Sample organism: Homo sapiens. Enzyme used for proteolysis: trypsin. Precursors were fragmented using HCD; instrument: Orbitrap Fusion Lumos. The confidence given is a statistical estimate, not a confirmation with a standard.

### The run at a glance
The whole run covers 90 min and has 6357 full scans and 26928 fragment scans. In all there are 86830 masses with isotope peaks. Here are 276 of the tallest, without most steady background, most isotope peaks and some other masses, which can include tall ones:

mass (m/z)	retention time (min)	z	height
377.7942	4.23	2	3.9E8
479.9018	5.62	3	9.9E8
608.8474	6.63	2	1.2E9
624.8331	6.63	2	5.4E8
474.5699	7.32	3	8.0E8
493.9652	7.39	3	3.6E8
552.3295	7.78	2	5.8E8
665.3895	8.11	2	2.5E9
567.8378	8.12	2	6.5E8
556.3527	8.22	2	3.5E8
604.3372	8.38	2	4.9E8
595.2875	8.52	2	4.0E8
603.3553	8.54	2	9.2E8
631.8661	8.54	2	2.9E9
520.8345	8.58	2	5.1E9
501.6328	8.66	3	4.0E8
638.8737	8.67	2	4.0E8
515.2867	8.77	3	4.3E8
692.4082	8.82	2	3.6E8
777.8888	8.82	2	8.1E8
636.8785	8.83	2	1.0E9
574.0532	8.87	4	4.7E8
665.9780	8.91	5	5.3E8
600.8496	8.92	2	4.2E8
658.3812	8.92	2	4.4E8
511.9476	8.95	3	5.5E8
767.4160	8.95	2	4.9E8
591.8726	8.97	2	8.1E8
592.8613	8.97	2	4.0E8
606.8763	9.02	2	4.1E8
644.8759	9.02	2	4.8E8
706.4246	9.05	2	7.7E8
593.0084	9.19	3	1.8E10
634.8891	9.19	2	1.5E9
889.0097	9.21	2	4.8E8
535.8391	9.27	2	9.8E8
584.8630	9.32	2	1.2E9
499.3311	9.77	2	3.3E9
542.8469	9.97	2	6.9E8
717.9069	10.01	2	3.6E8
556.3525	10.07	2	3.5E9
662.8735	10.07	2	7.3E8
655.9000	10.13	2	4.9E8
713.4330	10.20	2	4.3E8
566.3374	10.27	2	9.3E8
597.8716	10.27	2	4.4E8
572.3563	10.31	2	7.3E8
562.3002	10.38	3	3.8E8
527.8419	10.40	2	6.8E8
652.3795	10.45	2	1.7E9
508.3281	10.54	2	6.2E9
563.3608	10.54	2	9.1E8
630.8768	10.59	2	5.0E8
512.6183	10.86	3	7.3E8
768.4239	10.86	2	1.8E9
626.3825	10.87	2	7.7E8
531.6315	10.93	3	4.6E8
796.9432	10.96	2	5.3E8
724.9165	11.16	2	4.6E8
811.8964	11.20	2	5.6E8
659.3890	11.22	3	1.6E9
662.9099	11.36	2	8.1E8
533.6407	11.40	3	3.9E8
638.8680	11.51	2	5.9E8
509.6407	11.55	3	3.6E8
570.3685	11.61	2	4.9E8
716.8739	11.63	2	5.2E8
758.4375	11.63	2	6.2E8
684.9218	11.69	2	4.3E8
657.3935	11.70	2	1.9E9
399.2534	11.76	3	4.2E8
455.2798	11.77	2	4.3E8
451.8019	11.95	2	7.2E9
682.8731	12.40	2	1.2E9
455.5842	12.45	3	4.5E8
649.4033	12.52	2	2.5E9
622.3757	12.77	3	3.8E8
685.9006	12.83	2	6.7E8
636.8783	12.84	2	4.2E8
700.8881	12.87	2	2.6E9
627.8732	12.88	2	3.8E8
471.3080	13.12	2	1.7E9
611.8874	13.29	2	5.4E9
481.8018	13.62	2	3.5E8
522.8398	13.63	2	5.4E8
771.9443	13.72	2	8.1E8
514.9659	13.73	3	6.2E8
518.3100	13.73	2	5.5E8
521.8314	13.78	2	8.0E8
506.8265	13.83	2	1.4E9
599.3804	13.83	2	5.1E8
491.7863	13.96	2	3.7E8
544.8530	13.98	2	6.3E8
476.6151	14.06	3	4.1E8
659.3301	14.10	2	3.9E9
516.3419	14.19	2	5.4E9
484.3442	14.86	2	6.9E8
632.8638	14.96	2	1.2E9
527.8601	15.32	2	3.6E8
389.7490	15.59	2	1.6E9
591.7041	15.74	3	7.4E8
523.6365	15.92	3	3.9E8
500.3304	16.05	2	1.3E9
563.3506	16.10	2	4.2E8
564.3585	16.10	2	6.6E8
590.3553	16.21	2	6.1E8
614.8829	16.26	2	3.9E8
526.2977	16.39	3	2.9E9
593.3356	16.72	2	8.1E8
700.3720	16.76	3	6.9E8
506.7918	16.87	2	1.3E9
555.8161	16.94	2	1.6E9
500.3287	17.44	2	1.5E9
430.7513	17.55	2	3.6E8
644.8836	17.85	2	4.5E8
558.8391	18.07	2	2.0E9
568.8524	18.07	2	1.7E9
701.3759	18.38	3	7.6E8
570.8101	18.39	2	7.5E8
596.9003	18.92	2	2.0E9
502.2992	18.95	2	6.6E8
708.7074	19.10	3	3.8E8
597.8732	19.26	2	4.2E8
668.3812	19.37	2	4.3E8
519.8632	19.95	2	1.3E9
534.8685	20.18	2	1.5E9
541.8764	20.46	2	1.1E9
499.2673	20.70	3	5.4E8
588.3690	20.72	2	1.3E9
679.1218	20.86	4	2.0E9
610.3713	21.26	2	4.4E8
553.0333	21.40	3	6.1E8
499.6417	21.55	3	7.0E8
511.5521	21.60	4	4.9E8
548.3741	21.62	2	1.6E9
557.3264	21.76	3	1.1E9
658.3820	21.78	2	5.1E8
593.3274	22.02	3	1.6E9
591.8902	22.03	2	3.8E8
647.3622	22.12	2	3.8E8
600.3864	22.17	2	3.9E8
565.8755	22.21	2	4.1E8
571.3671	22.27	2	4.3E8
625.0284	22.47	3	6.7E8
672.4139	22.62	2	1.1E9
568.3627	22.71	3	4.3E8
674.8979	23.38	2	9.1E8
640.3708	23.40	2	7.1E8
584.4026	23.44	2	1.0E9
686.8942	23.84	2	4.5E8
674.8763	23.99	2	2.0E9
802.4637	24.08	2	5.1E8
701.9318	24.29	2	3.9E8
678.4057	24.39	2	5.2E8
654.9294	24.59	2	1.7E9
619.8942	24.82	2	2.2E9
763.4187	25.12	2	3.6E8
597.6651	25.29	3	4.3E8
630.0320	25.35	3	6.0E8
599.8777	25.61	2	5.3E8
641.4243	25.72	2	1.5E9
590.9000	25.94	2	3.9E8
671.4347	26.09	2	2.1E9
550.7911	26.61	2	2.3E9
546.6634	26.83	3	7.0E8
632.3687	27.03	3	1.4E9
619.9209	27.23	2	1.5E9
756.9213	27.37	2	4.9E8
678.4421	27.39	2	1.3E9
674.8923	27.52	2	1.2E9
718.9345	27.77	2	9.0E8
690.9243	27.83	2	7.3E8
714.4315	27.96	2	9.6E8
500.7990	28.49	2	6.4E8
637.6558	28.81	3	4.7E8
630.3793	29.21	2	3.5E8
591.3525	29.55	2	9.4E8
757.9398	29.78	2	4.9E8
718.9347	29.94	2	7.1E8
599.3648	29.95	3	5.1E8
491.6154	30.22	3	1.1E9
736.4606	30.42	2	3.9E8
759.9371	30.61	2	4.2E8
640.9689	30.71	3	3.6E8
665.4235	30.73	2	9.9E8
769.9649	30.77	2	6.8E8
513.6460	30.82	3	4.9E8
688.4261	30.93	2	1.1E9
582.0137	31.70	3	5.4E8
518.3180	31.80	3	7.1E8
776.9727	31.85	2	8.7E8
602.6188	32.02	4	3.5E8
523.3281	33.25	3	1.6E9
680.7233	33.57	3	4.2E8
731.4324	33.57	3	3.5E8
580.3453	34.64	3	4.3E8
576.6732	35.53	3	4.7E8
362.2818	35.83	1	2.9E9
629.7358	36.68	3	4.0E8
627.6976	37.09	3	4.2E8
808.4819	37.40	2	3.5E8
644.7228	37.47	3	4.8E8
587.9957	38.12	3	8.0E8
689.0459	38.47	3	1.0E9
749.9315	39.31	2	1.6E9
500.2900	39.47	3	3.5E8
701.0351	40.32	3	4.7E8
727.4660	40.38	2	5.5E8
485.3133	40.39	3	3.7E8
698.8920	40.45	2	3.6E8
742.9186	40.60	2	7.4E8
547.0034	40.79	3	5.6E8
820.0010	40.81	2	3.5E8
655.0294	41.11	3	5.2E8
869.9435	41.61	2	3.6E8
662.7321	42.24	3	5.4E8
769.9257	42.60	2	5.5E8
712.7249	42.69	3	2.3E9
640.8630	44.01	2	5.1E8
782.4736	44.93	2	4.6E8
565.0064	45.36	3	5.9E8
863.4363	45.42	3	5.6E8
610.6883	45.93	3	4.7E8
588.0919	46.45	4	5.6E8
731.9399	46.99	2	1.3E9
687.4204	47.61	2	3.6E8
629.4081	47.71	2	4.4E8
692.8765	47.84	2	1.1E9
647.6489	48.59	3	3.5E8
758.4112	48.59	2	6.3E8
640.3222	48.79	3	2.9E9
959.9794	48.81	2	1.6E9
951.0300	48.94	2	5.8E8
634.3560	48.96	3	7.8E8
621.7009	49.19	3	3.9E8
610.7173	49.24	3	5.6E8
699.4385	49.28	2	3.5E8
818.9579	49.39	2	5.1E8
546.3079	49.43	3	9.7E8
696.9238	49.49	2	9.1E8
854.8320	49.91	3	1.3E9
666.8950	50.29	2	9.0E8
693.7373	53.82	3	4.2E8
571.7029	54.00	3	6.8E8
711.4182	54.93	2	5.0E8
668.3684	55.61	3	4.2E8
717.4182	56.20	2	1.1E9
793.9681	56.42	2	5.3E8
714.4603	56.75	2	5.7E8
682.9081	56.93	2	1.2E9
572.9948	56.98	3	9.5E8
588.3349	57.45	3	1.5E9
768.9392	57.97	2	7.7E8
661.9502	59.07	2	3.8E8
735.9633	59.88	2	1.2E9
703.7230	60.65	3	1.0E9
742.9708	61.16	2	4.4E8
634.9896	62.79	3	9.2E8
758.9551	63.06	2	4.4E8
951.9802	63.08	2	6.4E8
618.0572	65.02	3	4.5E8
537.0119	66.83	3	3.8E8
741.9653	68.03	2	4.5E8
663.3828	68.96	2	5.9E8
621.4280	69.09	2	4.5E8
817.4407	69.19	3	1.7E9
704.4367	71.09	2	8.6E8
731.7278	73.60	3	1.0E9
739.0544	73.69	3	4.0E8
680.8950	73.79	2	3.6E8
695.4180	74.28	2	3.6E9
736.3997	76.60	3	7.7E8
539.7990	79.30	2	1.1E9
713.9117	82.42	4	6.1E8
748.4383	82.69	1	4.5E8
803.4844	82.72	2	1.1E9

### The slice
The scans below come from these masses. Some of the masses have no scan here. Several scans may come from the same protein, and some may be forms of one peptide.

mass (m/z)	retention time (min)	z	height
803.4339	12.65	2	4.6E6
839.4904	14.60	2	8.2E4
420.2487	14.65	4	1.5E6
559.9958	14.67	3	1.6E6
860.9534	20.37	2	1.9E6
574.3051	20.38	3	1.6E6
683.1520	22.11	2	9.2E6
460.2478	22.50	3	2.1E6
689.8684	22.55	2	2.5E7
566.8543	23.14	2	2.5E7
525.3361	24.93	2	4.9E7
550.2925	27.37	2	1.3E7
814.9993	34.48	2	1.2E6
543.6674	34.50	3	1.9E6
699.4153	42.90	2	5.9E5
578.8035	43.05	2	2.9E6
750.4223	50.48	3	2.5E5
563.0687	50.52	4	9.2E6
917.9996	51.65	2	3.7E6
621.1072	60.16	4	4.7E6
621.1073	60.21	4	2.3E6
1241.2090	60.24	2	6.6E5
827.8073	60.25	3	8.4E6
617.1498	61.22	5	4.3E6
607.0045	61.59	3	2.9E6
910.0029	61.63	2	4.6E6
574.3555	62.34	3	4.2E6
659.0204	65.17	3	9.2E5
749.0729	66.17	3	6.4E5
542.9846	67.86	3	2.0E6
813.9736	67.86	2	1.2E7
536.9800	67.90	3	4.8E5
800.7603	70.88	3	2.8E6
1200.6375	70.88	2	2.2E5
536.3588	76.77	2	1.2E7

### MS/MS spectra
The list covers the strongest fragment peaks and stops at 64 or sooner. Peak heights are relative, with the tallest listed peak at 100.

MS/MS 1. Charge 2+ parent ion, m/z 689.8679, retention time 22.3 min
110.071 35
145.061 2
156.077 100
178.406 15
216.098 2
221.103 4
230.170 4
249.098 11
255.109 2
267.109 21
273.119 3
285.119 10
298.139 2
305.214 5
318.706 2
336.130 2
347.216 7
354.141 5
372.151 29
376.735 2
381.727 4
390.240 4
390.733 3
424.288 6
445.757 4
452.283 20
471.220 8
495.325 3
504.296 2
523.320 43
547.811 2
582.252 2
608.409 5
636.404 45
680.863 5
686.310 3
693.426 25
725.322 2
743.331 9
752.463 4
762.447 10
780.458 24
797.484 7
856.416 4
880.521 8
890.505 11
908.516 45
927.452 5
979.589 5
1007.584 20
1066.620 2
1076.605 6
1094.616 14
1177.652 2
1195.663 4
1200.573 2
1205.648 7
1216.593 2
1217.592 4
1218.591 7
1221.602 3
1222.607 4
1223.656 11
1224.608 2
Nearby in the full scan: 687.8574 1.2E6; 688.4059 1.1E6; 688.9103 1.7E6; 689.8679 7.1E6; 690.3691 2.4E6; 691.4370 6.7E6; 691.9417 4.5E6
Best match: (tmtpro)-FAIGSQVSEH
How sure: 0.99
Other possibilities: none close
Protein: DNA replication licensing factor MCM5 (MCM5, P33992)
Peak labels: 110.07: H immonium, 145.06: int GS, 156.08: y1+, 216.10: int SQ, 255.11: int GSQ-H2O, 267.11: y2-H2O+, 273.12: int GSQ, 285.12: y2+, 305.21: whole tag, 354.14: y3-H2O+, 372.15: y3+, 424.29: a1+, 452.28: b1+, 471.22: y4+, 495.33: a2+, 523.32: b2+, 582.25: y5-NH3+, 608.41: a3+, 636.40: b3+, 680.86: precursor-H2O++, 686.31: y6+, 693.43: b4+, 725.32: y7-H2O+, 743.33: y7+, 752.46: a5+, 762.45: b5-H2O+, 780.46: b5+, 856.42: y8+, 880.52: a6+, 890.51: b6-H2O+, 908.52: b6+, 927.45: y9+, 979.59: a7+, 1007.58: b7+, 1066.62: a8+, 1076.61: b8-H2O+, 1094.62: b8+, 1195.66: a9+, 1205.65: b9-H2O+, 1223.66: b9+

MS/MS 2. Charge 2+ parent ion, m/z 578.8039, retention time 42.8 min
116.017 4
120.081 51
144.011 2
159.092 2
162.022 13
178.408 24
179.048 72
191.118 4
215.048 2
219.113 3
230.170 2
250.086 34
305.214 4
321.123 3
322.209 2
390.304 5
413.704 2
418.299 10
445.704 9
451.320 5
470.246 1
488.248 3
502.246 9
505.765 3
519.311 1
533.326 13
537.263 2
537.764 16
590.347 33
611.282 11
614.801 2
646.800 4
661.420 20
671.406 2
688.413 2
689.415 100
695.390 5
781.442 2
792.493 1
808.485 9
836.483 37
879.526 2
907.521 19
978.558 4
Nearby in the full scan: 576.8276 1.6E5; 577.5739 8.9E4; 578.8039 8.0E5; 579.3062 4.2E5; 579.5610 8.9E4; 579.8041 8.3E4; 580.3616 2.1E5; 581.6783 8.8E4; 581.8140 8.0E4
Best match: (tmtpro)-IDGVFAAC(cam)
How sure: 0.99
Other possibilities: none close
Protein: Replication factor C subunit 4 (RFC4, P35249)
Peak labels: 120.08: F immonium, 179.05: y1+, 191.12: int FA-CO, 219.11: int FA, 250.09: y2+, 305.21: whole tag, 321.12: y3+, 390.30: a1+, 418.30: b1+, 533.33: b2+, 590.35: b3+, 661.42: a4+, 671.41: b4-H2O+, 689.42: b4+, 808.49: a5+, 836.48: b5+, 879.53: a6+, 907.52: b6+, 978.56: b7+

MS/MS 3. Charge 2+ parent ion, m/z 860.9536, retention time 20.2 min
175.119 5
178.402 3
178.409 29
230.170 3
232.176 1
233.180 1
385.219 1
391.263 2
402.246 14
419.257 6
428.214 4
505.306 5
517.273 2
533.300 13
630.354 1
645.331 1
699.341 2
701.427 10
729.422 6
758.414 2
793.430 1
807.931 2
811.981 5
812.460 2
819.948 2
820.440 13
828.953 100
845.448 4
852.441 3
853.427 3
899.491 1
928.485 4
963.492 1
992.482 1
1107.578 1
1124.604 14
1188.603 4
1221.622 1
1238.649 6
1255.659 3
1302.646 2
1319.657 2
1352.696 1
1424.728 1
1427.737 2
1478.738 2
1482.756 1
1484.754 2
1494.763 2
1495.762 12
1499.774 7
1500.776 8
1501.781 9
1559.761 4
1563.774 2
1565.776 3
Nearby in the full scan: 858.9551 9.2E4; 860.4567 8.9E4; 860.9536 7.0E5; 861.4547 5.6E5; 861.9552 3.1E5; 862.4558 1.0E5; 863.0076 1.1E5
Best match: (tmtpro)-NNPVM(ox)SLQDQVR
How sure: 0.99
Other possibilities: none close
Protein: Heparan sulfate 2-O-sulfotransferase 1 (HS2ST1, Q7LGA3)
Peak labels: 175.12: y1+, 385.22: y3-NH3+, 391.26: a1+, 402.25: y3+, 419.26: b1+, 505.31: a2+, 517.27: y4+, 533.30: b2+, 630.35: b3+, 645.33: y5+, 701.43: a4+, 729.42: b4+, 758.41: y6+, 812.46: b5-CH4SO+, 828.95: precursor-CH4SO++, 845.45: y7+, 852.44: precursor-NH3++, 899.49: b6-CH4SO+, 928.49: y8-CH4SO+, 963.49: b6+, 992.48: y8+, 1124.60: y10-CH4SO+, 1188.60: y10+, 1238.65: y11-CH4SO+, 1255.66: b9-CH4SO+, 1302.65: y11+, 1319.66: b9+

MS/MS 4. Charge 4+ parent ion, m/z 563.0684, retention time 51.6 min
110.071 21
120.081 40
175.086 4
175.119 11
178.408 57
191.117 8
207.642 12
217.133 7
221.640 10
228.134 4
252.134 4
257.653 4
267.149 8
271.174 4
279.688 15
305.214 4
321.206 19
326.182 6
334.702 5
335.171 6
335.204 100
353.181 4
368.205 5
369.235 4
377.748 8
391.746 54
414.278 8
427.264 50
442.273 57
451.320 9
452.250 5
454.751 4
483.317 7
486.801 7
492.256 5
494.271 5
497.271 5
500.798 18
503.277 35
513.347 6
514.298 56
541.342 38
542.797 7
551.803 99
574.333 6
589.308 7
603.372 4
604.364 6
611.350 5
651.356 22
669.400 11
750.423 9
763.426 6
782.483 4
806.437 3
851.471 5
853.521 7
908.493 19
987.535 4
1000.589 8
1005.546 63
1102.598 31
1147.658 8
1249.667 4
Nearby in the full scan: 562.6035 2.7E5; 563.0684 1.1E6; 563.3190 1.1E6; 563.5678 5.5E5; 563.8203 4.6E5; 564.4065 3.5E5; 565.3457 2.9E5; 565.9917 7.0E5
Best match: (tmtpro)-HVQLAFFPPGTVHPLER
How sure: 0.99
Other possibilities: none close
Protein: Major centromere autoantigen B (CENPB, P07199)
Peak labels: 110.07: H immonium, 120.08: F immonium, 175.12: y1+, 221.64: b1++, 228.13: int VQ, 252.13: int PPG, 257.65: y4++, 271.17: b2++, 305.21: whole tag, 326.18: y5++, 335.20: b3++, 353.18: int PPGT, 368.21: y10+++, 391.75: b4++, 414.28: a1+, 427.26: b5++, 442.27: b1+, 452.25: int PPGTV, 454.75: y8++, 492.26: int PGTVH, 494.27: y9-H2O++, 497.27: y4-NH3+, 500.80: b6++, 503.28: y9++, 513.35: a2+, 514.30: y4+, 541.34: b2+, 542.80: y10-H2O++, 551.80: y10++, 574.33: b7++, 589.31: int PPGTVH, 651.36: y5+, 669.40: b3+, 750.42: y6+, 782.48: b4+, 851.47: y7+, 853.52: b5+, 908.49: y8+, 987.54: y9-H2O+, 1000.59: b6+, 1005.55: y9+, 1102.60: y10+, 1147.66: b7+, 1249.67: y11+

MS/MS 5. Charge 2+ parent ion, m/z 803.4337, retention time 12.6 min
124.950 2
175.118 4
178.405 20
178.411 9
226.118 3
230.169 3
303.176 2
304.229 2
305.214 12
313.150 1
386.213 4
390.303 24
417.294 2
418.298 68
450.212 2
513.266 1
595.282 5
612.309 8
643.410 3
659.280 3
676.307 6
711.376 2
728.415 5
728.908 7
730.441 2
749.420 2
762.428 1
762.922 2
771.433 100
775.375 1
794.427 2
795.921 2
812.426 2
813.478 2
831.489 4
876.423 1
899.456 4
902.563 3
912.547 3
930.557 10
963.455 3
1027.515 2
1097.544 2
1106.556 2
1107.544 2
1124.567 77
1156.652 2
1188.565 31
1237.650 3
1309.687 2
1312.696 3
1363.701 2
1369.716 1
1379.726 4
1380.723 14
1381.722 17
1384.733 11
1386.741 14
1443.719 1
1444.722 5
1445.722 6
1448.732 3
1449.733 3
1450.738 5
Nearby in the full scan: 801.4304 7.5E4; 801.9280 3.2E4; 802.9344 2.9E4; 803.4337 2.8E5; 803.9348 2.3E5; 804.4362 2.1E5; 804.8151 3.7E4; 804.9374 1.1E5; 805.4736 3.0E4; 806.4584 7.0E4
Best match: (tmtpro)-LPQSTVPEM(ox)QR
How sure: 0.99
Other possibilities: none close
Protein: Probable ATP-dependent RNA helicase DHX35 (DHX35, Q9H5Z1)
Peak labels: 175.12: y1+, 303.18: y2+, 305.21: whole tag, 313.15: int PQS, 386.21: y3-CH4SO+, 390.30: a1+, 418.30: b1+, 450.21: y3+, 513.27: int PQSTV, 612.31: y5-CH4SO+, 643.41: b3+, 659.28: y5-NH3+, 676.31: y5+, 711.38: y6-CH4SO+, 730.44: b4+, 771.43: precursor-CH4SO++, 775.38: y6+, 794.43: precursor-H2O++, 812.43: y7-CH4SO+, 813.48: b5-H2O+, 831.49: b5+, 876.42: y7+, 899.46: y8-CH4SO+, 902.56: a6+, 912.55: b6-H2O+, 930.56: b6+, 963.46: y8+, 1027.52: y9-CH4SO+, 1124.57: y10-CH4SO+, 1156.65: b8+, 1188.57: y10+

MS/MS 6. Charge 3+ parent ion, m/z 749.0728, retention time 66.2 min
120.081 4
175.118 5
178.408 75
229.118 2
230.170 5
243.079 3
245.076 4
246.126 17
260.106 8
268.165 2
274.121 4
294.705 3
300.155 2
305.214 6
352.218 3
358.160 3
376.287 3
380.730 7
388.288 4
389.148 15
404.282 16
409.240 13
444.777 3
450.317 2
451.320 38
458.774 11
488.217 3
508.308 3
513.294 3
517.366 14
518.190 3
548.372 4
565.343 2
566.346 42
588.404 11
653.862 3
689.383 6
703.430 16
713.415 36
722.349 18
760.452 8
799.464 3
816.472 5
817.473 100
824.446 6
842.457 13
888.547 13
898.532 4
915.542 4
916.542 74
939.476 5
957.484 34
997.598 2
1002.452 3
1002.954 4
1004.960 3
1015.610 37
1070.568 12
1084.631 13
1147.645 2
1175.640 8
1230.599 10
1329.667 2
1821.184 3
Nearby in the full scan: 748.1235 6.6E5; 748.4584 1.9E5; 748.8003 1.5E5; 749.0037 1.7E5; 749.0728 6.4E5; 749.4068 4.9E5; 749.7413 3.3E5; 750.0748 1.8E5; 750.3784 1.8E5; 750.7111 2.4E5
Best match: (tmtpro)-VLADGGVVC(cam)IDEFDK(tmtpro)
How sure: 0.99
Other possibilities: none close
Protein: DNA replication licensing factor MCM5 (MCM5, P33992)
Peak labels: 120.08: F immonium, 229.12: int ID, 245.08: int DE, 246.13: int C(cam)I-CO, 260.11: int VC(cam), 274.12: int C(cam)I, 300.16: int LAD, 305.21: whole tag, 358.16: int IDE, 376.29: a1+, 389.15: int C(cam)ID, 404.28: b1+, 451.32: y1+, 488.22: int VC(cam)ID, 517.37: b2+, 518.19: int C(cam)IDE, 566.35: y2+, 588.40: b3+, 703.43: b4+, 713.42: y3+, 760.45: b5+, 799.46: b6-H2O+, 817.47: b6+, 824.45: y4-H2O+, 842.46: y4+, 888.55: a7+, 898.53: b7-H2O+, 916.54: b7+, 939.48: y5-H2O+, 957.48: y5+, 997.60: b8-H2O+, 1015.61: b8+, 1070.57: y6+, 1147.65: a9+, 1175.64: b9+, 1230.60: y7+, 1329.67: y8+

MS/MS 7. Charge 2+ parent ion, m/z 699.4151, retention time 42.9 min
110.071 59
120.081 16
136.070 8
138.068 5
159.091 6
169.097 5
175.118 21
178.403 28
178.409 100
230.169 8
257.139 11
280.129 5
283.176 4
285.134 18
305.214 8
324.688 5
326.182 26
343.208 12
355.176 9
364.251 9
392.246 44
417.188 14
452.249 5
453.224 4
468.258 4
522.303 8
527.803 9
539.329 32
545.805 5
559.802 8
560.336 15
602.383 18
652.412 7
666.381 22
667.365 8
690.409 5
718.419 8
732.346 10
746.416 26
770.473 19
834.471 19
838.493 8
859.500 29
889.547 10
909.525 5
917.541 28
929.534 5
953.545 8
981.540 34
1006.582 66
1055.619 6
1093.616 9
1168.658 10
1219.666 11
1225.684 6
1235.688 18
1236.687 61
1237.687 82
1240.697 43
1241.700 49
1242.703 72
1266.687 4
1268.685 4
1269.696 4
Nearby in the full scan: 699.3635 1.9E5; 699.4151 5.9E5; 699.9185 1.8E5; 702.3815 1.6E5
Best match: (tmtpro)-SPAWIPVPAR
How sure: 0.99
Other possibilities: none close
Protein: SH3 and multiple ankyrin repeat domains protein 3 (SHANK3, Q9BYB0)
Peak labels: 159.09: W immonium, 175.12: y1+, 305.21: whole tag, 326.18: y3-NH3+, 343.21: y3+, 355.18: int PAW, 364.25: a1+, 392.25: b1+, 468.26: int PAWI, 522.30: y5-NH3+, 539.33: y5+, 560.34: b3+, 652.41: y6+, 690.41: precursor-H2O++, 718.42: a4+, 746.42: b4+, 838.49: y7+, 859.50: b5+, 909.53: y8+, 1006.58: y9+, 1055.62: b7+

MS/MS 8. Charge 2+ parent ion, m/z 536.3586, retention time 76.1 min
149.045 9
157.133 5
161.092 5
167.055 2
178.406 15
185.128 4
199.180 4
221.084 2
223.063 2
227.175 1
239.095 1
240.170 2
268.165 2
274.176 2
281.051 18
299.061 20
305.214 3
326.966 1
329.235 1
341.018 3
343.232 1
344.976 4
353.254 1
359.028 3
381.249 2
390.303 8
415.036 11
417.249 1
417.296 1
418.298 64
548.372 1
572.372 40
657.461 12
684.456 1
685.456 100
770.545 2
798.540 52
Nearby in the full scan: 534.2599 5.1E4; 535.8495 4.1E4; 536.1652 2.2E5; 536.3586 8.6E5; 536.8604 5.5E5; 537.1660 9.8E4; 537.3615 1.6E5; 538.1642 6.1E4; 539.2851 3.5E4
Best match: (tmtpro)-IPGIIIAA
How sure: 0.95
Other possibilities: none close
Protein: DNA replication licensing factor MCM5 (MCM5, P33992)
Peak labels: 157.13: int IA-CO, 161.09: y2+, 185.13: int IA, 199.18: int II-CO, 227.18: int II, 268.17: int PGI, 274.18: y3+, 305.21: whole tag, 381.25: int PGII, 390.30: a1+, 418.30: b1+, 572.37: b3+, 657.46: a4+, 685.46: b4+, 770.55: a5+, 798.54: b5+

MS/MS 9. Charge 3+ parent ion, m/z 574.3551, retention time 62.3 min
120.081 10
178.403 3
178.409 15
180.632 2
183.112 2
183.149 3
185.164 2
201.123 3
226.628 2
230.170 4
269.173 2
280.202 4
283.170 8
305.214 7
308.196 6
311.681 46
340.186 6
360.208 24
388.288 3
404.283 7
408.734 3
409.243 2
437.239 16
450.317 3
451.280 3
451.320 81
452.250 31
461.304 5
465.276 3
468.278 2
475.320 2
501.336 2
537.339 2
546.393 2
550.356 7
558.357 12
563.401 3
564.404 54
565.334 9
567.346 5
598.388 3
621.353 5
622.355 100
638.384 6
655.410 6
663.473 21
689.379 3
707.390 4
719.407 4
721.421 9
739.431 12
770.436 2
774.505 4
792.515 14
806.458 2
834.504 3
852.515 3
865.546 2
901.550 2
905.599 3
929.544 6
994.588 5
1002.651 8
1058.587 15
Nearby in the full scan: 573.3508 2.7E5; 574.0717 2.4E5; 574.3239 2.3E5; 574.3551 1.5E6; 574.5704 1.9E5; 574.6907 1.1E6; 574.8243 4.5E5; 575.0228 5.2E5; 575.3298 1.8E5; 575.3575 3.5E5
Best match: (tmtpro)-M(ox)LGPPLEVLK(tmtpro)
How sure: 0.99
Other possibilities: none close
Protein: Serine/threonine-protein kinase greatwall (MASTL, Q96GX5)
Peak labels: 305.21: whole tag, 308.20: int PPL, 340.19: int PLE, 437.24: int PPLE, 451.32: y1+, 452.25: b1+, 501.34: b2-CH4SO+, 537.34: a2+, 546.39: y2-H2O+, 550.36: y7++, 558.36: b3-CH4SO+, 564.40: y2+, 565.33: b2+, 622.36: b3+, 655.41: b4-CH4SO+, 663.47: y3+, 719.41: b4+, 774.51: y4-H2O+, 792.52: y4+, 865.55: b6-CH4SO+, 901.55: a6+, 905.60: y5+, 929.54: b6+, 994.59: b7-CH4SO+, 1002.65: y6+, 1058.59: b7+

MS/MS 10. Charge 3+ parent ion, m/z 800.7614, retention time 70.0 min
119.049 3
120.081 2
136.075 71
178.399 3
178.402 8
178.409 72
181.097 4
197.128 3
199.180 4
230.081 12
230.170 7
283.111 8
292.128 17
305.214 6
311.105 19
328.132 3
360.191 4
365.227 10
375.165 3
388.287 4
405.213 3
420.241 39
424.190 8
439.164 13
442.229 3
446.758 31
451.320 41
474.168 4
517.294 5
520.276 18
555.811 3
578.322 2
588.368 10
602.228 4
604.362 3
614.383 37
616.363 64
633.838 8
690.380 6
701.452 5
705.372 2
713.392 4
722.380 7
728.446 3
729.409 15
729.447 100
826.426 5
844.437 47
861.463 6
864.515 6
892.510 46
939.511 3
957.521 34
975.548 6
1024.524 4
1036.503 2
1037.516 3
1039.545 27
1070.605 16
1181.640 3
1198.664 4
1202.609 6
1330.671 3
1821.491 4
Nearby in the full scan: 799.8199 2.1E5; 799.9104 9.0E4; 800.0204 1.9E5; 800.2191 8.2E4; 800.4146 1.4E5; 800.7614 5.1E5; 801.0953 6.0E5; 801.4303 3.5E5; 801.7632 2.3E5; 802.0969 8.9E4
Best match: (tmtpro)-DPVLYM(ox)YQLLDDYK(tmtpro)
How sure: 0.99
Other possibilities: none close
Protein: Spindlin-1 (SPIN1, Q9Y657) (or a close relative)
Peak labels: 136.08: Y immonium, 197.13: int PV, 283.11: int YM(ox)-CO, 292.13: int YQ, 305.21: whole tag, 311.11: int YM(ox), 405.21: int YQL, 420.24: b1+, 424.19: int LYM(ox), 439.16: int M(ox)YQ, 451.32: y1+, 474.17: int YM(ox)Y, 517.29: b2+, 588.37: a3+, 602.23: int YM(ox)YQ, 614.38: y2+, 616.36: b3+, 701.45: a4+, 729.41: y3+, 729.45: b4+, 826.43: y4-H2O+, 844.44: y4+, 864.52: a5+, 892.51: b5+, 939.51: y5-H2O+, 957.52: y5+, 975.55: b6-CH4SO+, 1039.55: b6+, 1070.61: y6+, 1181.64: y7-NH3+, 1198.66: y7+, 1202.61: b7+, 1330.67: b8+

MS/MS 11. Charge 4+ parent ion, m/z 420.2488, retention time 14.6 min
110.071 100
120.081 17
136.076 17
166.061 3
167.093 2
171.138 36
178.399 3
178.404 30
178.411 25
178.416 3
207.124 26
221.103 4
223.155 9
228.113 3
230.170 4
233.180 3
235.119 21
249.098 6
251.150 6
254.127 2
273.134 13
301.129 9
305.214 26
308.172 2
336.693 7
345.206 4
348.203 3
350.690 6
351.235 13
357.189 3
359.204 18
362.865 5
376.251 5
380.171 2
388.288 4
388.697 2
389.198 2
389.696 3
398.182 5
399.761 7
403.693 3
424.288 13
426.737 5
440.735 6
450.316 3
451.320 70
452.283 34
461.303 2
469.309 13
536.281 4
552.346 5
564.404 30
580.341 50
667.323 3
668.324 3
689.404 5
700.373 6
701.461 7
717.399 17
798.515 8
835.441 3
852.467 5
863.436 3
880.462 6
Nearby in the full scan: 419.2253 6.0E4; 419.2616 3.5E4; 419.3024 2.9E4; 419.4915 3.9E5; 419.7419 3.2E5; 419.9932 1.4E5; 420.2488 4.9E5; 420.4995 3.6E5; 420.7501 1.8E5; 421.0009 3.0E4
Best match: (tmtpro)-FQHYPHIK(tmtpro)
How sure: 0.99
Other possibilities: none close
Protein: DDB1- and CUL4-associated factor 13 (DCAF13, Q9NV06)
Peak labels: 110.07: H immonium, 120.08: F immonium, 136.08: Y immonium, 207.12: int PH-CO, 223.16: int HI-CO, 235.12: int PH, 251.15: int HI, 273.13: int HY-CO, 301.13: int HY, 305.21: whole tag, 348.20: int PHI, 350.69: b3-NH3++, 351.24: y3++, 359.20: b3++, 398.18: int HYP, 399.76: y4++, 424.29: a1+, 440.74: b4++, 451.32: y1+, 452.28: b1+, 552.35: a2+, 564.40: y2+, 580.34: b2+, 689.40: a3+, 700.37: b3-NH3+, 701.46: y3+, 717.40: b3+, 798.52: y4+, 852.47: a4+, 863.44: b4-NH3+, 880.46: b4+

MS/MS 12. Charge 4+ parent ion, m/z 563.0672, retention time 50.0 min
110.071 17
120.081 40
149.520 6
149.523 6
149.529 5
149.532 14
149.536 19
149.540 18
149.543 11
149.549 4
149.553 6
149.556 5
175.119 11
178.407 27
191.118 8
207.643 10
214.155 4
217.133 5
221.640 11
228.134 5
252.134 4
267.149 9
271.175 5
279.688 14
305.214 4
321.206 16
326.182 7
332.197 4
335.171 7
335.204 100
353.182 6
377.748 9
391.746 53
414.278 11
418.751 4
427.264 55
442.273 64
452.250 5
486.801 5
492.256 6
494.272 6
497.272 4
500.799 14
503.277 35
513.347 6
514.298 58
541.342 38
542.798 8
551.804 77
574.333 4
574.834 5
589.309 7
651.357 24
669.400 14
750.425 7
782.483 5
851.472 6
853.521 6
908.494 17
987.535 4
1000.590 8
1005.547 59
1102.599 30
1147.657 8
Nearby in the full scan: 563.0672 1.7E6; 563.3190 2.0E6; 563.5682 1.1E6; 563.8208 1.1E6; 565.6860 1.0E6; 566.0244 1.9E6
Same precursor as scan 4, but 2 min earlier. Shared peaks include scan 4's y5++, y6+, y7+, y8+, y9+, y9++, y10+ and y10++.
Best match: (tmtpro)-HVQLAFFPPGTVHPLER
How sure: 0.99
Other possibilities: none close
Protein: Major centromere autoantigen B (CENPB, P07199)
Peak labels: 110.07: H immonium, 120.08: F immonium, 175.12: y1+, 221.64: b1++, 228.13: int VQ, 252.13: int PPG, 271.18: b2++, 305.21: whole tag, 326.18: y5++, 332.20: int LAF, 335.20: b3++, 353.18: int PPGT, 391.75: b4++, 414.28: a1+, 418.75: b5-NH3++, 427.26: b5++, 442.27: b1+, 452.25: int PPGTV, 492.26: int PGTVH, 494.27: y9-H2O++, 497.27: y4-NH3+, 500.80: b6++, 503.28: y9++, 513.35: a2+, 514.30: y4+, 541.34: b2+, 542.80: y10-H2O++, 551.80: y10++, 574.33: b7++, 574.83: b7++ isotope, 589.31: int PPGTVH, 651.36: y5+, 669.40: b3+, 750.43: y6+, 782.48: b4+, 851.47: y7+, 853.52: b5+, 908.49: y8+, 987.54: y9-H2O+, 1000.59: b6+, 1005.55: y9+, 1102.60: y10+, 1147.66: b7+

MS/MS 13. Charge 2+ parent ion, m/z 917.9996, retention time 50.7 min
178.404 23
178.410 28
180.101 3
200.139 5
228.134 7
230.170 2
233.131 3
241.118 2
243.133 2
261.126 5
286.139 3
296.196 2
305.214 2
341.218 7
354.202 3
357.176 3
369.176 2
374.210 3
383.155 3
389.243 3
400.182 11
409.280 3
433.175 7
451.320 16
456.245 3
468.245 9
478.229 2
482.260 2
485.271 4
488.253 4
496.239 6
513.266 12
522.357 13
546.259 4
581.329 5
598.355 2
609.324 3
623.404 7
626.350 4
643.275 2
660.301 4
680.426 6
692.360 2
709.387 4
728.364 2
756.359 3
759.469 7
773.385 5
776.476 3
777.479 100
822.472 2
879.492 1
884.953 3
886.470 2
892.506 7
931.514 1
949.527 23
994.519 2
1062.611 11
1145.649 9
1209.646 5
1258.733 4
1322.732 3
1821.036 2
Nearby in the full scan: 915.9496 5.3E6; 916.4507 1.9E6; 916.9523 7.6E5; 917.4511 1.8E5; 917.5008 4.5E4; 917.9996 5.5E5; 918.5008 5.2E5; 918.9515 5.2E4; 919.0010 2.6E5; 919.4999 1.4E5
Best match: GDINLLM(ox)LGDPGTAK(tmtpro)
How sure: 0.99
Other possibilities: none close
Protein: DNA replication licensing factor MCM5 (MCM5, P33992)
Peak labels: 200.14: int IN-CO, 228.13: int IN, 233.13: int LM(ox)-CO, 261.13: int LM(ox), 286.14: b3+, 305.21: whole tag, 341.22: int INL, 374.21: int LLM(ox), 383.16: b4-NH3+, 400.18: b4+, 433.18: int M(ox)LGD, 451.32: y1+, 456.25: int DINL, 485.27: a5+, 488.25: int NLLM(ox), 496.24: b5-NH3+, 513.27: b5+, 522.36: y2+, 598.36: a6+, 609.32: b6-NH3+, 623.40: y3+, 626.35: b6+, 680.43: y4+, 709.39: b7-CH4SO+, 756.36: b7-NH3+, 759.47: y5-H2O+, 773.39: b7+, 777.48: y5+, 822.47: b8-CH4SO+, 879.49: b9-CH4SO+, 886.47: b8+, 892.51: y6+, 931.51: y7-H2O+, 949.53: y7+, 994.52: b10-CH4SO+, 1062.61: y8+, 1145.65: y9-CH4SO+, 1209.65: y9+, 1258.73: y10-CH4SO+, 1322.73: y10+

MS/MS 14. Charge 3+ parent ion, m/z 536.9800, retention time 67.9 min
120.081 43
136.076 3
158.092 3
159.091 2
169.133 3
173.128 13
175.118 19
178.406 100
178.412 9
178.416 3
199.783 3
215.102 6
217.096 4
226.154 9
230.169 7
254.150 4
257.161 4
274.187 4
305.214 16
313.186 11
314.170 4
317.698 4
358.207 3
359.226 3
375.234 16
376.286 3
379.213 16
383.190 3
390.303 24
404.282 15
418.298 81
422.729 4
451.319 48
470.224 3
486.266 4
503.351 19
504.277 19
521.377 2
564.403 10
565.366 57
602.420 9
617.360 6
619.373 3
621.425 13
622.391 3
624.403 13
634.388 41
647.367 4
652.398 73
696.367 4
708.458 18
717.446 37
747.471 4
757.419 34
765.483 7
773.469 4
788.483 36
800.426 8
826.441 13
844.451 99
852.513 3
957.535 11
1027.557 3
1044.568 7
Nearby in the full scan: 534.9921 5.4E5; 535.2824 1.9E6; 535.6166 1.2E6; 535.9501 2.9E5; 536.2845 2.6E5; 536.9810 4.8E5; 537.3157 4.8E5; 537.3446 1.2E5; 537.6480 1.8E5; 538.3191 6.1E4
Best match: (tmtpro)-IFSLSGT(-h2o)LETVR
How sure: 0.85
Other possibilities: something unlisted (prob. 0.15)
Protein: Polymerase delta-interacting protein 2 (POLDIP2, Q9Y2S7)
Peak labels: 120.08: F immonium, 158.09: y1-NH3+, 175.12: y1+, 254.15: int GT(-h2o)L, 257.16: y2-NH3+, 274.19: y2+, 305.21: whole tag, 358.21: y3-NH3+, 375.23: y3+, 379.21: y7++, 383.19: int GT(-h2o)LE, 390.30: a1+, 418.30: b1+, 422.73: y8++, 486.27: y4-H2O+, 504.28: y4+, 565.37: b2+, 617.36: y5+, 624.40: a3+, 634.39: b3-H2O+, 652.40: b3+, 747.47: b4-H2O+, 757.42: y7+, 765.48: b4+, 826.44: y8-H2O+, 844.45: y8+, 852.51: b5+, 957.54: y9+, 1044.57: y10+

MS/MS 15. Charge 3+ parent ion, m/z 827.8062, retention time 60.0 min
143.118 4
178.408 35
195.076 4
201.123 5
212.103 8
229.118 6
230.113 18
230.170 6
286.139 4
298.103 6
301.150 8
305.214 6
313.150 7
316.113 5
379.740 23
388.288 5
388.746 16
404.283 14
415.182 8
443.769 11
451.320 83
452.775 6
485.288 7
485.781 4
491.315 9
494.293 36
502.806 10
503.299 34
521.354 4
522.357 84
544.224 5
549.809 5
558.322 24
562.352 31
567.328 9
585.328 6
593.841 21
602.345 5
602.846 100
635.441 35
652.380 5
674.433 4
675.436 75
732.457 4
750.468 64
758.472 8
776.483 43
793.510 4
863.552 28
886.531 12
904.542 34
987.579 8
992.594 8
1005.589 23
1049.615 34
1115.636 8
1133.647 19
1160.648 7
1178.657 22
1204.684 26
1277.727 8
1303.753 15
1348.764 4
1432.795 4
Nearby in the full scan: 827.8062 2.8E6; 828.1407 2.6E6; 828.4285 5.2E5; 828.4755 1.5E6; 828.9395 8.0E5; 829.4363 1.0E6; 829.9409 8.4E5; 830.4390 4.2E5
Best match: (tmtpro)-VSALTQTQAVEGEIDLAK(tmtpro)
How sure: 0.99
Other possibilities: none close
Protein: DNA replication licensing factor MCM5 (MCM5, P33992)
Peak labels: 201.12: int VE-CO, 212.10: int TQ-H2O, 229.12: int VE, 230.11: int TQ, 286.14: int VEG, 298.10: int EGE-H2O, 301.15: int TQA, 305.21: whole tag, 316.11: int EGE, 404.28: b1+, 415.18: int VEGE, 451.32: y1+, 491.32: b2+, 522.36: y2+, 562.35: b3+, 635.44: y3+, 675.44: b4+, 732.46: y4-H2O+, 750.47: y4+, 758.47: b5-H2O+, 776.48: b5+, 863.55: y5+, 886.53: b6-H2O+, 904.54: b6+, 987.58: b7-H2O+, 992.59: y6+, 1005.59: b7+, 1049.62: y7+, 1115.64: b8-H2O+, 1133.65: b8+, 1160.65: y8-H2O+, 1178.66: y8+, 1204.68: b9+, 1277.73: y9+, 1303.75: b10+, 1348.76: y10+, 1432.80: b11+

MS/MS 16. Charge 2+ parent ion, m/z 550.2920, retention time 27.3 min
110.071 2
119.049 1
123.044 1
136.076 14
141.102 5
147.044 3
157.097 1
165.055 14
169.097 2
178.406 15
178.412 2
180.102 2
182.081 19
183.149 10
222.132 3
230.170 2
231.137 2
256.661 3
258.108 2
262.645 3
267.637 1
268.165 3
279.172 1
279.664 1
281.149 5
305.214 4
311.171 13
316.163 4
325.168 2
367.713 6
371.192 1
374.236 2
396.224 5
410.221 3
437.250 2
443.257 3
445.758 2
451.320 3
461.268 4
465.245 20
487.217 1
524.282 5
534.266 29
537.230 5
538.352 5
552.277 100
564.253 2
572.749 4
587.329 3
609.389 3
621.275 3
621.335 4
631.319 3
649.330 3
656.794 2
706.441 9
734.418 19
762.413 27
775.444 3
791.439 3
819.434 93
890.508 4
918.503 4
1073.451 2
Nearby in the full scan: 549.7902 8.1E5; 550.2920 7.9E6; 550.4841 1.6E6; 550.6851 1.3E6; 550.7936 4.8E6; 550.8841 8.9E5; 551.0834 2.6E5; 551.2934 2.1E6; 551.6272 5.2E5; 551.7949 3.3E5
Best match: (tmtpro)-C(cam)SPIGVY
How sure: 0.99
Other possibilities: none close
Protein: DNA replication licensing factor MCM5 (MCM5, P33992)
Peak labels: 136.08: Y immonium, 157.10: int GV, 182.08: y1+, 268.17: int PIG, 281.15: y2+, 305.21: whole tag, 437.25: a1+, 465.25: b1+, 524.28: a2+, 534.27: b2-H2O+, 552.28: b2+, 621.34: a3+, 631.32: b3-H2O+, 649.33: b3+, 734.42: a4+, 762.41: b4+, 791.44: a5+, 819.43: b5+, 890.51: a6+, 918.50: b6+

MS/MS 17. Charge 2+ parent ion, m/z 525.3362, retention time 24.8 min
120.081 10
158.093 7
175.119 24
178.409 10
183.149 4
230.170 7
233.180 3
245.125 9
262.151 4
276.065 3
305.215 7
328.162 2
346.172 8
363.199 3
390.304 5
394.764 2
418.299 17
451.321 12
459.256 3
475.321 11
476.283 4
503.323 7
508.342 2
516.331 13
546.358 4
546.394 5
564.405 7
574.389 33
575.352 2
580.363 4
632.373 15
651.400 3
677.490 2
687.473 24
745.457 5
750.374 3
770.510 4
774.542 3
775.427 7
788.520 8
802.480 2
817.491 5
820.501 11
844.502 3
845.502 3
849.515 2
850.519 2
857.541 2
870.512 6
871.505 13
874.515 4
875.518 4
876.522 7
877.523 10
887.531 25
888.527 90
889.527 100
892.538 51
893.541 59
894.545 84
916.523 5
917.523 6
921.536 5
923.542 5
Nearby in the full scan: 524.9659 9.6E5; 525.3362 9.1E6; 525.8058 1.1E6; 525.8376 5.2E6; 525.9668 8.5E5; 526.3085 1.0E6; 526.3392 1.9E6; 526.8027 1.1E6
Best match: (tmtpro)-LGVLTSR
How sure: 0.99
Other possibilities: none close
Protein: DDB1- and CUL4-associated factor 13 (DCAF13, Q9NV06)
Peak labels: 158.09: y1-NH3+, 175.12: y1+, 245.13: y2-NH3+, 262.15: y2+, 305.22: whole tag, 346.17: y3-NH3+, 363.20: y3+, 390.30: a1+, 418.30: b1+, 459.26: y4-NH3+, 475.32: b2+, 476.28: y4+, 516.33: precursor-H2O++, 546.39: a3+, 574.39: b3+, 575.35: y5+, 632.37: y6+, 687.47: b4+, 770.51: b5-H2O+, 788.52: b5+, 857.54: b6-H2O+

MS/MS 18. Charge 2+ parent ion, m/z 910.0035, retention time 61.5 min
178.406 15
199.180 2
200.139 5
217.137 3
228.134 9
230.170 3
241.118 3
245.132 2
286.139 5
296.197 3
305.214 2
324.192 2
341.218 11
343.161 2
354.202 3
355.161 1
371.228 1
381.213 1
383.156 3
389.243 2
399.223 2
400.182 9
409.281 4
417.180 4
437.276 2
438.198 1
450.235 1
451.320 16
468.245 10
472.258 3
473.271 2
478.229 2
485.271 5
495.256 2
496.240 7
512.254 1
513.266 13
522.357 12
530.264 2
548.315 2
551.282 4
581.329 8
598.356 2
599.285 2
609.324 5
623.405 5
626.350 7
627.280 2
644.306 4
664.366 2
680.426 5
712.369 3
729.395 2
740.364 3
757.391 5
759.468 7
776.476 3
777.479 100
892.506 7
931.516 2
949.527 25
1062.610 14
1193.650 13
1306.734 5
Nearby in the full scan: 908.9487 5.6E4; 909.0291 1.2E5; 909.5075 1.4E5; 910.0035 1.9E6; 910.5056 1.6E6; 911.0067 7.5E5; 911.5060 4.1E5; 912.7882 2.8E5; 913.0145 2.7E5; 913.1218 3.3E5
Against scan 13, this peptide measures about 15.99 Da lighter. Recurring here: that scan's y1+, y2+, y3+, y4+, y5+, y6+, y7+ and y8+. Moved by the same mass: that scan's b7+ to 757.39, y9+ to 1193.65, y10+ to 1306.73.
Best match: GDINLLMLGDPGTAK(tmtpro)
How sure: 0.99
Other possibilities: none close
Protein: DNA replication licensing factor MCM5 (MCM5, P33992)
Peak labels: 200.14: int IN-CO, 217.14: int LM-CO, 228.13: int IN, 245.13: int LM, 286.14: b3+, 305.21: whole tag, 341.22: int INL, 343.16: int DIN, 383.16: b4-NH3+, 400.18: b4+, 417.18: int MLGD, 451.32: y1+, 472.26: int NLLM, 485.27: a5+, 495.26: b5-H2O+, 496.24: b5-NH3+, 513.27: b5+, 522.36: y2+, 598.36: a6+, 609.32: b6-NH3+, 623.41: y3+, 626.35: b6+, 680.43: y4+, 729.40: a7+, 740.36: b7-NH3+, 757.39: b7+, 759.47: y5-H2O+, 777.48: y5+, 892.51: y6+, 931.52: y7-H2O+, 949.53: y7+, 1062.61: y8+, 1193.65: y9+, 1306.73: y10+

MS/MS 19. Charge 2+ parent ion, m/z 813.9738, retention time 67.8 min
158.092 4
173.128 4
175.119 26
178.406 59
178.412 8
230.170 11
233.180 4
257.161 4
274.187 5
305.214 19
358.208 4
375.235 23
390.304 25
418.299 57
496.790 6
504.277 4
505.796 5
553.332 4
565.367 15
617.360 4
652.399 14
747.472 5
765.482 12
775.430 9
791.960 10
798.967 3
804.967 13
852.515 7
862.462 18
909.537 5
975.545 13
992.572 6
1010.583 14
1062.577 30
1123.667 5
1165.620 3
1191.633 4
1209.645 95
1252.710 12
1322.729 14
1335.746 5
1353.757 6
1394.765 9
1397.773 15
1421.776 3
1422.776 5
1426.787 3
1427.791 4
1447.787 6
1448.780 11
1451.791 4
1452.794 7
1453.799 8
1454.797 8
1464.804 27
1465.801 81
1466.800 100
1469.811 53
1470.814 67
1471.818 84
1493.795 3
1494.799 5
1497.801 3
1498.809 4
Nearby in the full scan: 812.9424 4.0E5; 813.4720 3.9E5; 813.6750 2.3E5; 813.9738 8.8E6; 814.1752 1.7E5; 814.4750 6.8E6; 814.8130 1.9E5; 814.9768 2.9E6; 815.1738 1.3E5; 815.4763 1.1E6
Relative to scan 14, this peptide measures about 18.01 Da heavier. Recurring here: scan 14's b3+, b4+, b5+, y1+, y2+, y3+, y4+ and y5+. Shifted by that mass: that scan's y7+ to 775.43, y8+ to 862.46, y9+ to 975.55, y10+ to 1062.58.
Best match: (tmtpro)-IFSLSGTLETVR
How sure: 0.99
Other possibilities: none close
Protein: Polymerase delta-interacting protein 2 (POLDIP2, Q9Y2S7)
Peak labels: 158.09: y1-NH3+, 175.12: y1+, 257.16: y2-NH3+, 274.19: y2+, 305.21: whole tag, 358.21: y3-NH3+, 375.24: y3+, 390.30: a1+, 418.30: b1+, 504.28: y4+, 565.37: b2+, 617.36: y5+, 652.40: b3+, 747.47: b4-H2O+, 765.48: b4+, 775.43: y7+, 804.97: precursor-H2O++, 852.52: b5+, 862.46: y8+, 909.54: b6+, 975.55: y9+, 992.57: b7-H2O+, 1010.58: b7+, 1062.58: y10+, 1123.67: b8+, 1191.63: y11-H2O+, 1209.65: y11+, 1252.71: b9+, 1335.75: b10-H2O+, 1353.76: b10+

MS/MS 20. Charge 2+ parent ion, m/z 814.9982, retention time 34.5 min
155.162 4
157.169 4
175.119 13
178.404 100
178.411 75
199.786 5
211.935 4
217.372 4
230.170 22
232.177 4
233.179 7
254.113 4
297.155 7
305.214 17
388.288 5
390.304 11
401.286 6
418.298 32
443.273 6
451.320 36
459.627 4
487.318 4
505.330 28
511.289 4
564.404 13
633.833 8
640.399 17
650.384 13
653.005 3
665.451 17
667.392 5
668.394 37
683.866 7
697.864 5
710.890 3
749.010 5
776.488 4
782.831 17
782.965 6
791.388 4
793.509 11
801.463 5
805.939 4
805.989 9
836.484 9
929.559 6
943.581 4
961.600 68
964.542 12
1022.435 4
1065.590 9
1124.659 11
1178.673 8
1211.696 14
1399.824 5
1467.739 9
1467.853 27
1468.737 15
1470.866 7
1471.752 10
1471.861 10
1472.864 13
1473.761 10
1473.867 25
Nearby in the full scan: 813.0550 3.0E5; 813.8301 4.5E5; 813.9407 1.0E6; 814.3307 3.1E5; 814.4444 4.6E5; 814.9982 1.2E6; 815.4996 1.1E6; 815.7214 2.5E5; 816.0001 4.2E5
Best match: (tmtpro)-LSYPAQTLK(tmtpro)
How sure: 0.99
Other possibilities: none close
Protein: Major facilitator superfamily domain-containing protein 10 (MFSD10, Q14728)
Peak labels: 297.16: int PAQ, 305.21: whole tag, 390.30: a1+, 418.30: b1+, 451.32: y1+, 487.32: b2-H2O+, 505.33: b2+, 511.29: int PAQTL, 564.40: y2+, 640.40: a3+, 650.38: b3-H2O+, 665.45: y3+, 668.39: b3+, 776.49: y4-NH3+, 793.51: y4+, 805.99: precursor-H2O++, 836.48: b5+, 943.58: y6-H2O+, 961.60: y6+, 964.54: b6+, 1065.59: b7+, 1124.66: y7+, 1178.67: b8+, 1211.70: y8+

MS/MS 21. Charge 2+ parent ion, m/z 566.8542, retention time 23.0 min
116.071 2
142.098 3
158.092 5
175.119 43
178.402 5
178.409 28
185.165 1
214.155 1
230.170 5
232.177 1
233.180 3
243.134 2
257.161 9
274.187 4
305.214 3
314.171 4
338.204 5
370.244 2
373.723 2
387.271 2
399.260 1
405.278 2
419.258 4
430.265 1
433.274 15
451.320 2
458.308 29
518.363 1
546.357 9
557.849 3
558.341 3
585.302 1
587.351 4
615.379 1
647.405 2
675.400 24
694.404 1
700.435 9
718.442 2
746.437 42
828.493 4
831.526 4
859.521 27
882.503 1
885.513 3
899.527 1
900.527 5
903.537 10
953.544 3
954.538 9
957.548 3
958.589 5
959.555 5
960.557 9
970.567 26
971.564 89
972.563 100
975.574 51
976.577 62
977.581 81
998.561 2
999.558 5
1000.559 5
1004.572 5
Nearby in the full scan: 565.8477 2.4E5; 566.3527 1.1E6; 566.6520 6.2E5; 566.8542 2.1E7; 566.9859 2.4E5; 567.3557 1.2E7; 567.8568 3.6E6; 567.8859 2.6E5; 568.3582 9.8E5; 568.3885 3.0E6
Best match: (tmtpro)-QLEAIVR
How sure: 0.99
Other possibilities: none close
Protein: DNA replication licensing factor MCM5 (MCM5, P33992)
Peak labels: 158.09: y1-NH3+, 175.12: y1+, 257.16: y2-NH3+, 274.19: y2+, 305.21: whole tag, 314.17: int LEA, 370.24: y3-NH3+, 387.27: y3+, 405.28: a1+, 433.27: b1+, 458.31: y4+, 518.36: a2+, 546.36: b2+, 557.85: precursor-H2O++, 558.34: precursor-NH3++, 587.35: y5+, 647.41: a3+, 675.40: b3+, 700.44: y6+, 718.44: a4+, 746.44: b4+, 831.53: a5+, 859.52: b5+, 958.59: b6+

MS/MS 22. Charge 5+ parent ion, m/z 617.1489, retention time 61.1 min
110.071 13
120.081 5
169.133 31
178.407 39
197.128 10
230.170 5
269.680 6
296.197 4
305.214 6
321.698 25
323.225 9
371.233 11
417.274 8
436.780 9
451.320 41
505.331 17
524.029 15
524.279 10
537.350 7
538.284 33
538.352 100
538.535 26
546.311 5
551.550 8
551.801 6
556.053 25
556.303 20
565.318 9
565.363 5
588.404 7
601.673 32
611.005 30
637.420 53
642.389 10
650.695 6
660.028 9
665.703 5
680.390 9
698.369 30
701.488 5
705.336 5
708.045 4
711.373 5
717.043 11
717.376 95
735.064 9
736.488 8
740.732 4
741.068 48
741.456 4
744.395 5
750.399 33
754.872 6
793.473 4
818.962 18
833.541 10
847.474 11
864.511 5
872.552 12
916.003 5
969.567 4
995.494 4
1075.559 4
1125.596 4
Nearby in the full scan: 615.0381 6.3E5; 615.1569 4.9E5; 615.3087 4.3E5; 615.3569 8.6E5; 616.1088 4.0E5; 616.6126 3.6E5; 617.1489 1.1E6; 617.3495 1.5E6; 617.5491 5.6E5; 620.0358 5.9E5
Best match: unassigned

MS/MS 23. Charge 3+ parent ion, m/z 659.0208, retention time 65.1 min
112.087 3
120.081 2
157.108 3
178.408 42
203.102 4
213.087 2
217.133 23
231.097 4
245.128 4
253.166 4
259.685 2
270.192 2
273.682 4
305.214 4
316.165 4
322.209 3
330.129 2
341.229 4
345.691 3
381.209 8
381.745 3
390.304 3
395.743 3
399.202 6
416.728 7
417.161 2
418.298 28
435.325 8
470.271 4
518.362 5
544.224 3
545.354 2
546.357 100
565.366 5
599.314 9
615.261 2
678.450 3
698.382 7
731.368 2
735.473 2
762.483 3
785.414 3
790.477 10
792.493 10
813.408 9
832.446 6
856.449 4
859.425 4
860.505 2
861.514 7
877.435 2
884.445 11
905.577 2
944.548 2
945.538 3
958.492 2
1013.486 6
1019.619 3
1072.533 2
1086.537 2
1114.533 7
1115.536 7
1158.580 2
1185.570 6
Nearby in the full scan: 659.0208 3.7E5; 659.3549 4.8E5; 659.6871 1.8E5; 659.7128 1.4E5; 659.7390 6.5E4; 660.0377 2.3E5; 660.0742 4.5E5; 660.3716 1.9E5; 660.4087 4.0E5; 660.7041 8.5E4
Best match: not identified

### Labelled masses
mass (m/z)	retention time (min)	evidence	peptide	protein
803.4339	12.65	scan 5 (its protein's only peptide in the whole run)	(tmtpro)-LPQSTVPEM(ox)QR	DHX35 (rests on one peptide)
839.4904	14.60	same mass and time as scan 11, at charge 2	(tmtpro)-FQHYPHIK(tmtpro)	DCAF13
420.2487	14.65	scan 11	(tmtpro)-FQHYPHIK(tmtpro)	DCAF13
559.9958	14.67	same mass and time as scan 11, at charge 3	(tmtpro)-FQHYPHIK(tmtpro)	DCAF13
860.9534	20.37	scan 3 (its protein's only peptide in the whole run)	(tmtpro)-NNPVM(ox)SLQDQVR	HS2ST1 (rests on one peptide)
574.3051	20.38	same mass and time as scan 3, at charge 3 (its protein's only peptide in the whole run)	(tmtpro)-NNPVM(ox)SLQDQVR	HS2ST1 (rests on one peptide)
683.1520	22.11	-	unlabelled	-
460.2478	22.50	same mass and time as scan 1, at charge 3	(tmtpro)-FAIGSQVSEH	MCM5
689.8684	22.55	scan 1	(tmtpro)-FAIGSQVSEH	MCM5
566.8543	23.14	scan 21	(tmtpro)-QLEAIVR	MCM5
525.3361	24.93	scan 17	(tmtpro)-LGVLTSR	DCAF13
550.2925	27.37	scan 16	(tmtpro)-C(cam)SPIGVY	MCM5
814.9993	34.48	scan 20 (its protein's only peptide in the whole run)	(tmtpro)-LSYPAQTLK(tmtpro)	MFSD10 (rests on one peptide)
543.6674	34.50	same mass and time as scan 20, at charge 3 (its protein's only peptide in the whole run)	(tmtpro)-LSYPAQTLK(tmtpro)	MFSD10 (rests on one peptide)
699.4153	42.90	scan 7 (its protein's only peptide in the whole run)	(tmtpro)-SPAWIPVPAR	SHANK3 (rests on one peptide)
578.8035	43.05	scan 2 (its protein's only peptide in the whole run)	(tmtpro)-IDGVFAAC(cam)	RFC4 (rests on one peptide)
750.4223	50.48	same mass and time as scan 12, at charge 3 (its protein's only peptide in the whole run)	(tmtpro)-HVQLAFFPPGTVHPLER	CENPB (rests on one peptide)
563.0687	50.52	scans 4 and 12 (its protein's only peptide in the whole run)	(tmtpro)-HVQLAFFPPGTVHPLER	CENPB (rests on one peptide)
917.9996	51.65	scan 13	GDINLLM(ox)LGDPGTAK(tmtpro)	MCM5
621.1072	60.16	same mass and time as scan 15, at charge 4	(tmtpro)-VSALTQTQAVEGEIDLAK(tmtpro)	MCM5
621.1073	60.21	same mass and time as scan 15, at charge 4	(tmtpro)-VSALTQTQAVEGEIDLAK(tmtpro)	MCM5
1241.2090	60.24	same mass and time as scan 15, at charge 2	(tmtpro)-VSALTQTQAVEGEIDLAK(tmtpro)	MCM5
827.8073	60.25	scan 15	(tmtpro)-VSALTQTQAVEGEIDLAK(tmtpro)	MCM5
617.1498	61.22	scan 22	unlabelled	-
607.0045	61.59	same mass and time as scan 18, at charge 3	GDINLLMLGDPGTAK(tmtpro)	MCM5
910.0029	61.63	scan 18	GDINLLMLGDPGTAK(tmtpro)	MCM5
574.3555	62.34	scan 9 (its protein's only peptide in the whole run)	(tmtpro)-M(ox)LGPPLEVLK(tmtpro)	MASTL (rests on one peptide)
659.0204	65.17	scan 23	unlabelled	-
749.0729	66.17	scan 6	(tmtpro)-VLADGGVVC(cam)IDEFDK(tmtpro)	MCM5
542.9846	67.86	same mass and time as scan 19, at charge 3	(tmtpro)-IFSLSGTLETVR	POLDIP2
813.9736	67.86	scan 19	(tmtpro)-IFSLSGTLETVR	POLDIP2
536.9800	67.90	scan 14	(tmtpro)-IFSLSGT(-h2o)LETVR	POLDIP2
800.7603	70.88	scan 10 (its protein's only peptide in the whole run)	(tmtpro)-DPVLYM(ox)YQLLDDYK(tmtpro)	SPIN1 (or a close relative) (rests on one peptide)
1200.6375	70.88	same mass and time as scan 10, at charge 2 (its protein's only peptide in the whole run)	(tmtpro)-DPVLYM(ox)YQLLDDYK(tmtpro)	SPIN1 (or a close relative) (rests on one peptide)
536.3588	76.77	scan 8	(tmtpro)-IPGIIIAA	MCM5

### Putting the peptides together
- Scans 1, 6, 8, 13, 15, 16, 18 and 21: 7 peptides of DNA replication licensing factor MCM5 (MCM5, P33992). These scans cover residues 151-158, 373-387, 397-403, 435-449, 541-558, 612-618 and 683-692 of its 734 residues.
- Scans 11 and 17: 2 peptides of DDB1- and CUL4-associated factor 13 (DCAF13, Q9NV06). These scans cover residues 360-366 and 381-388 of its 445 residues.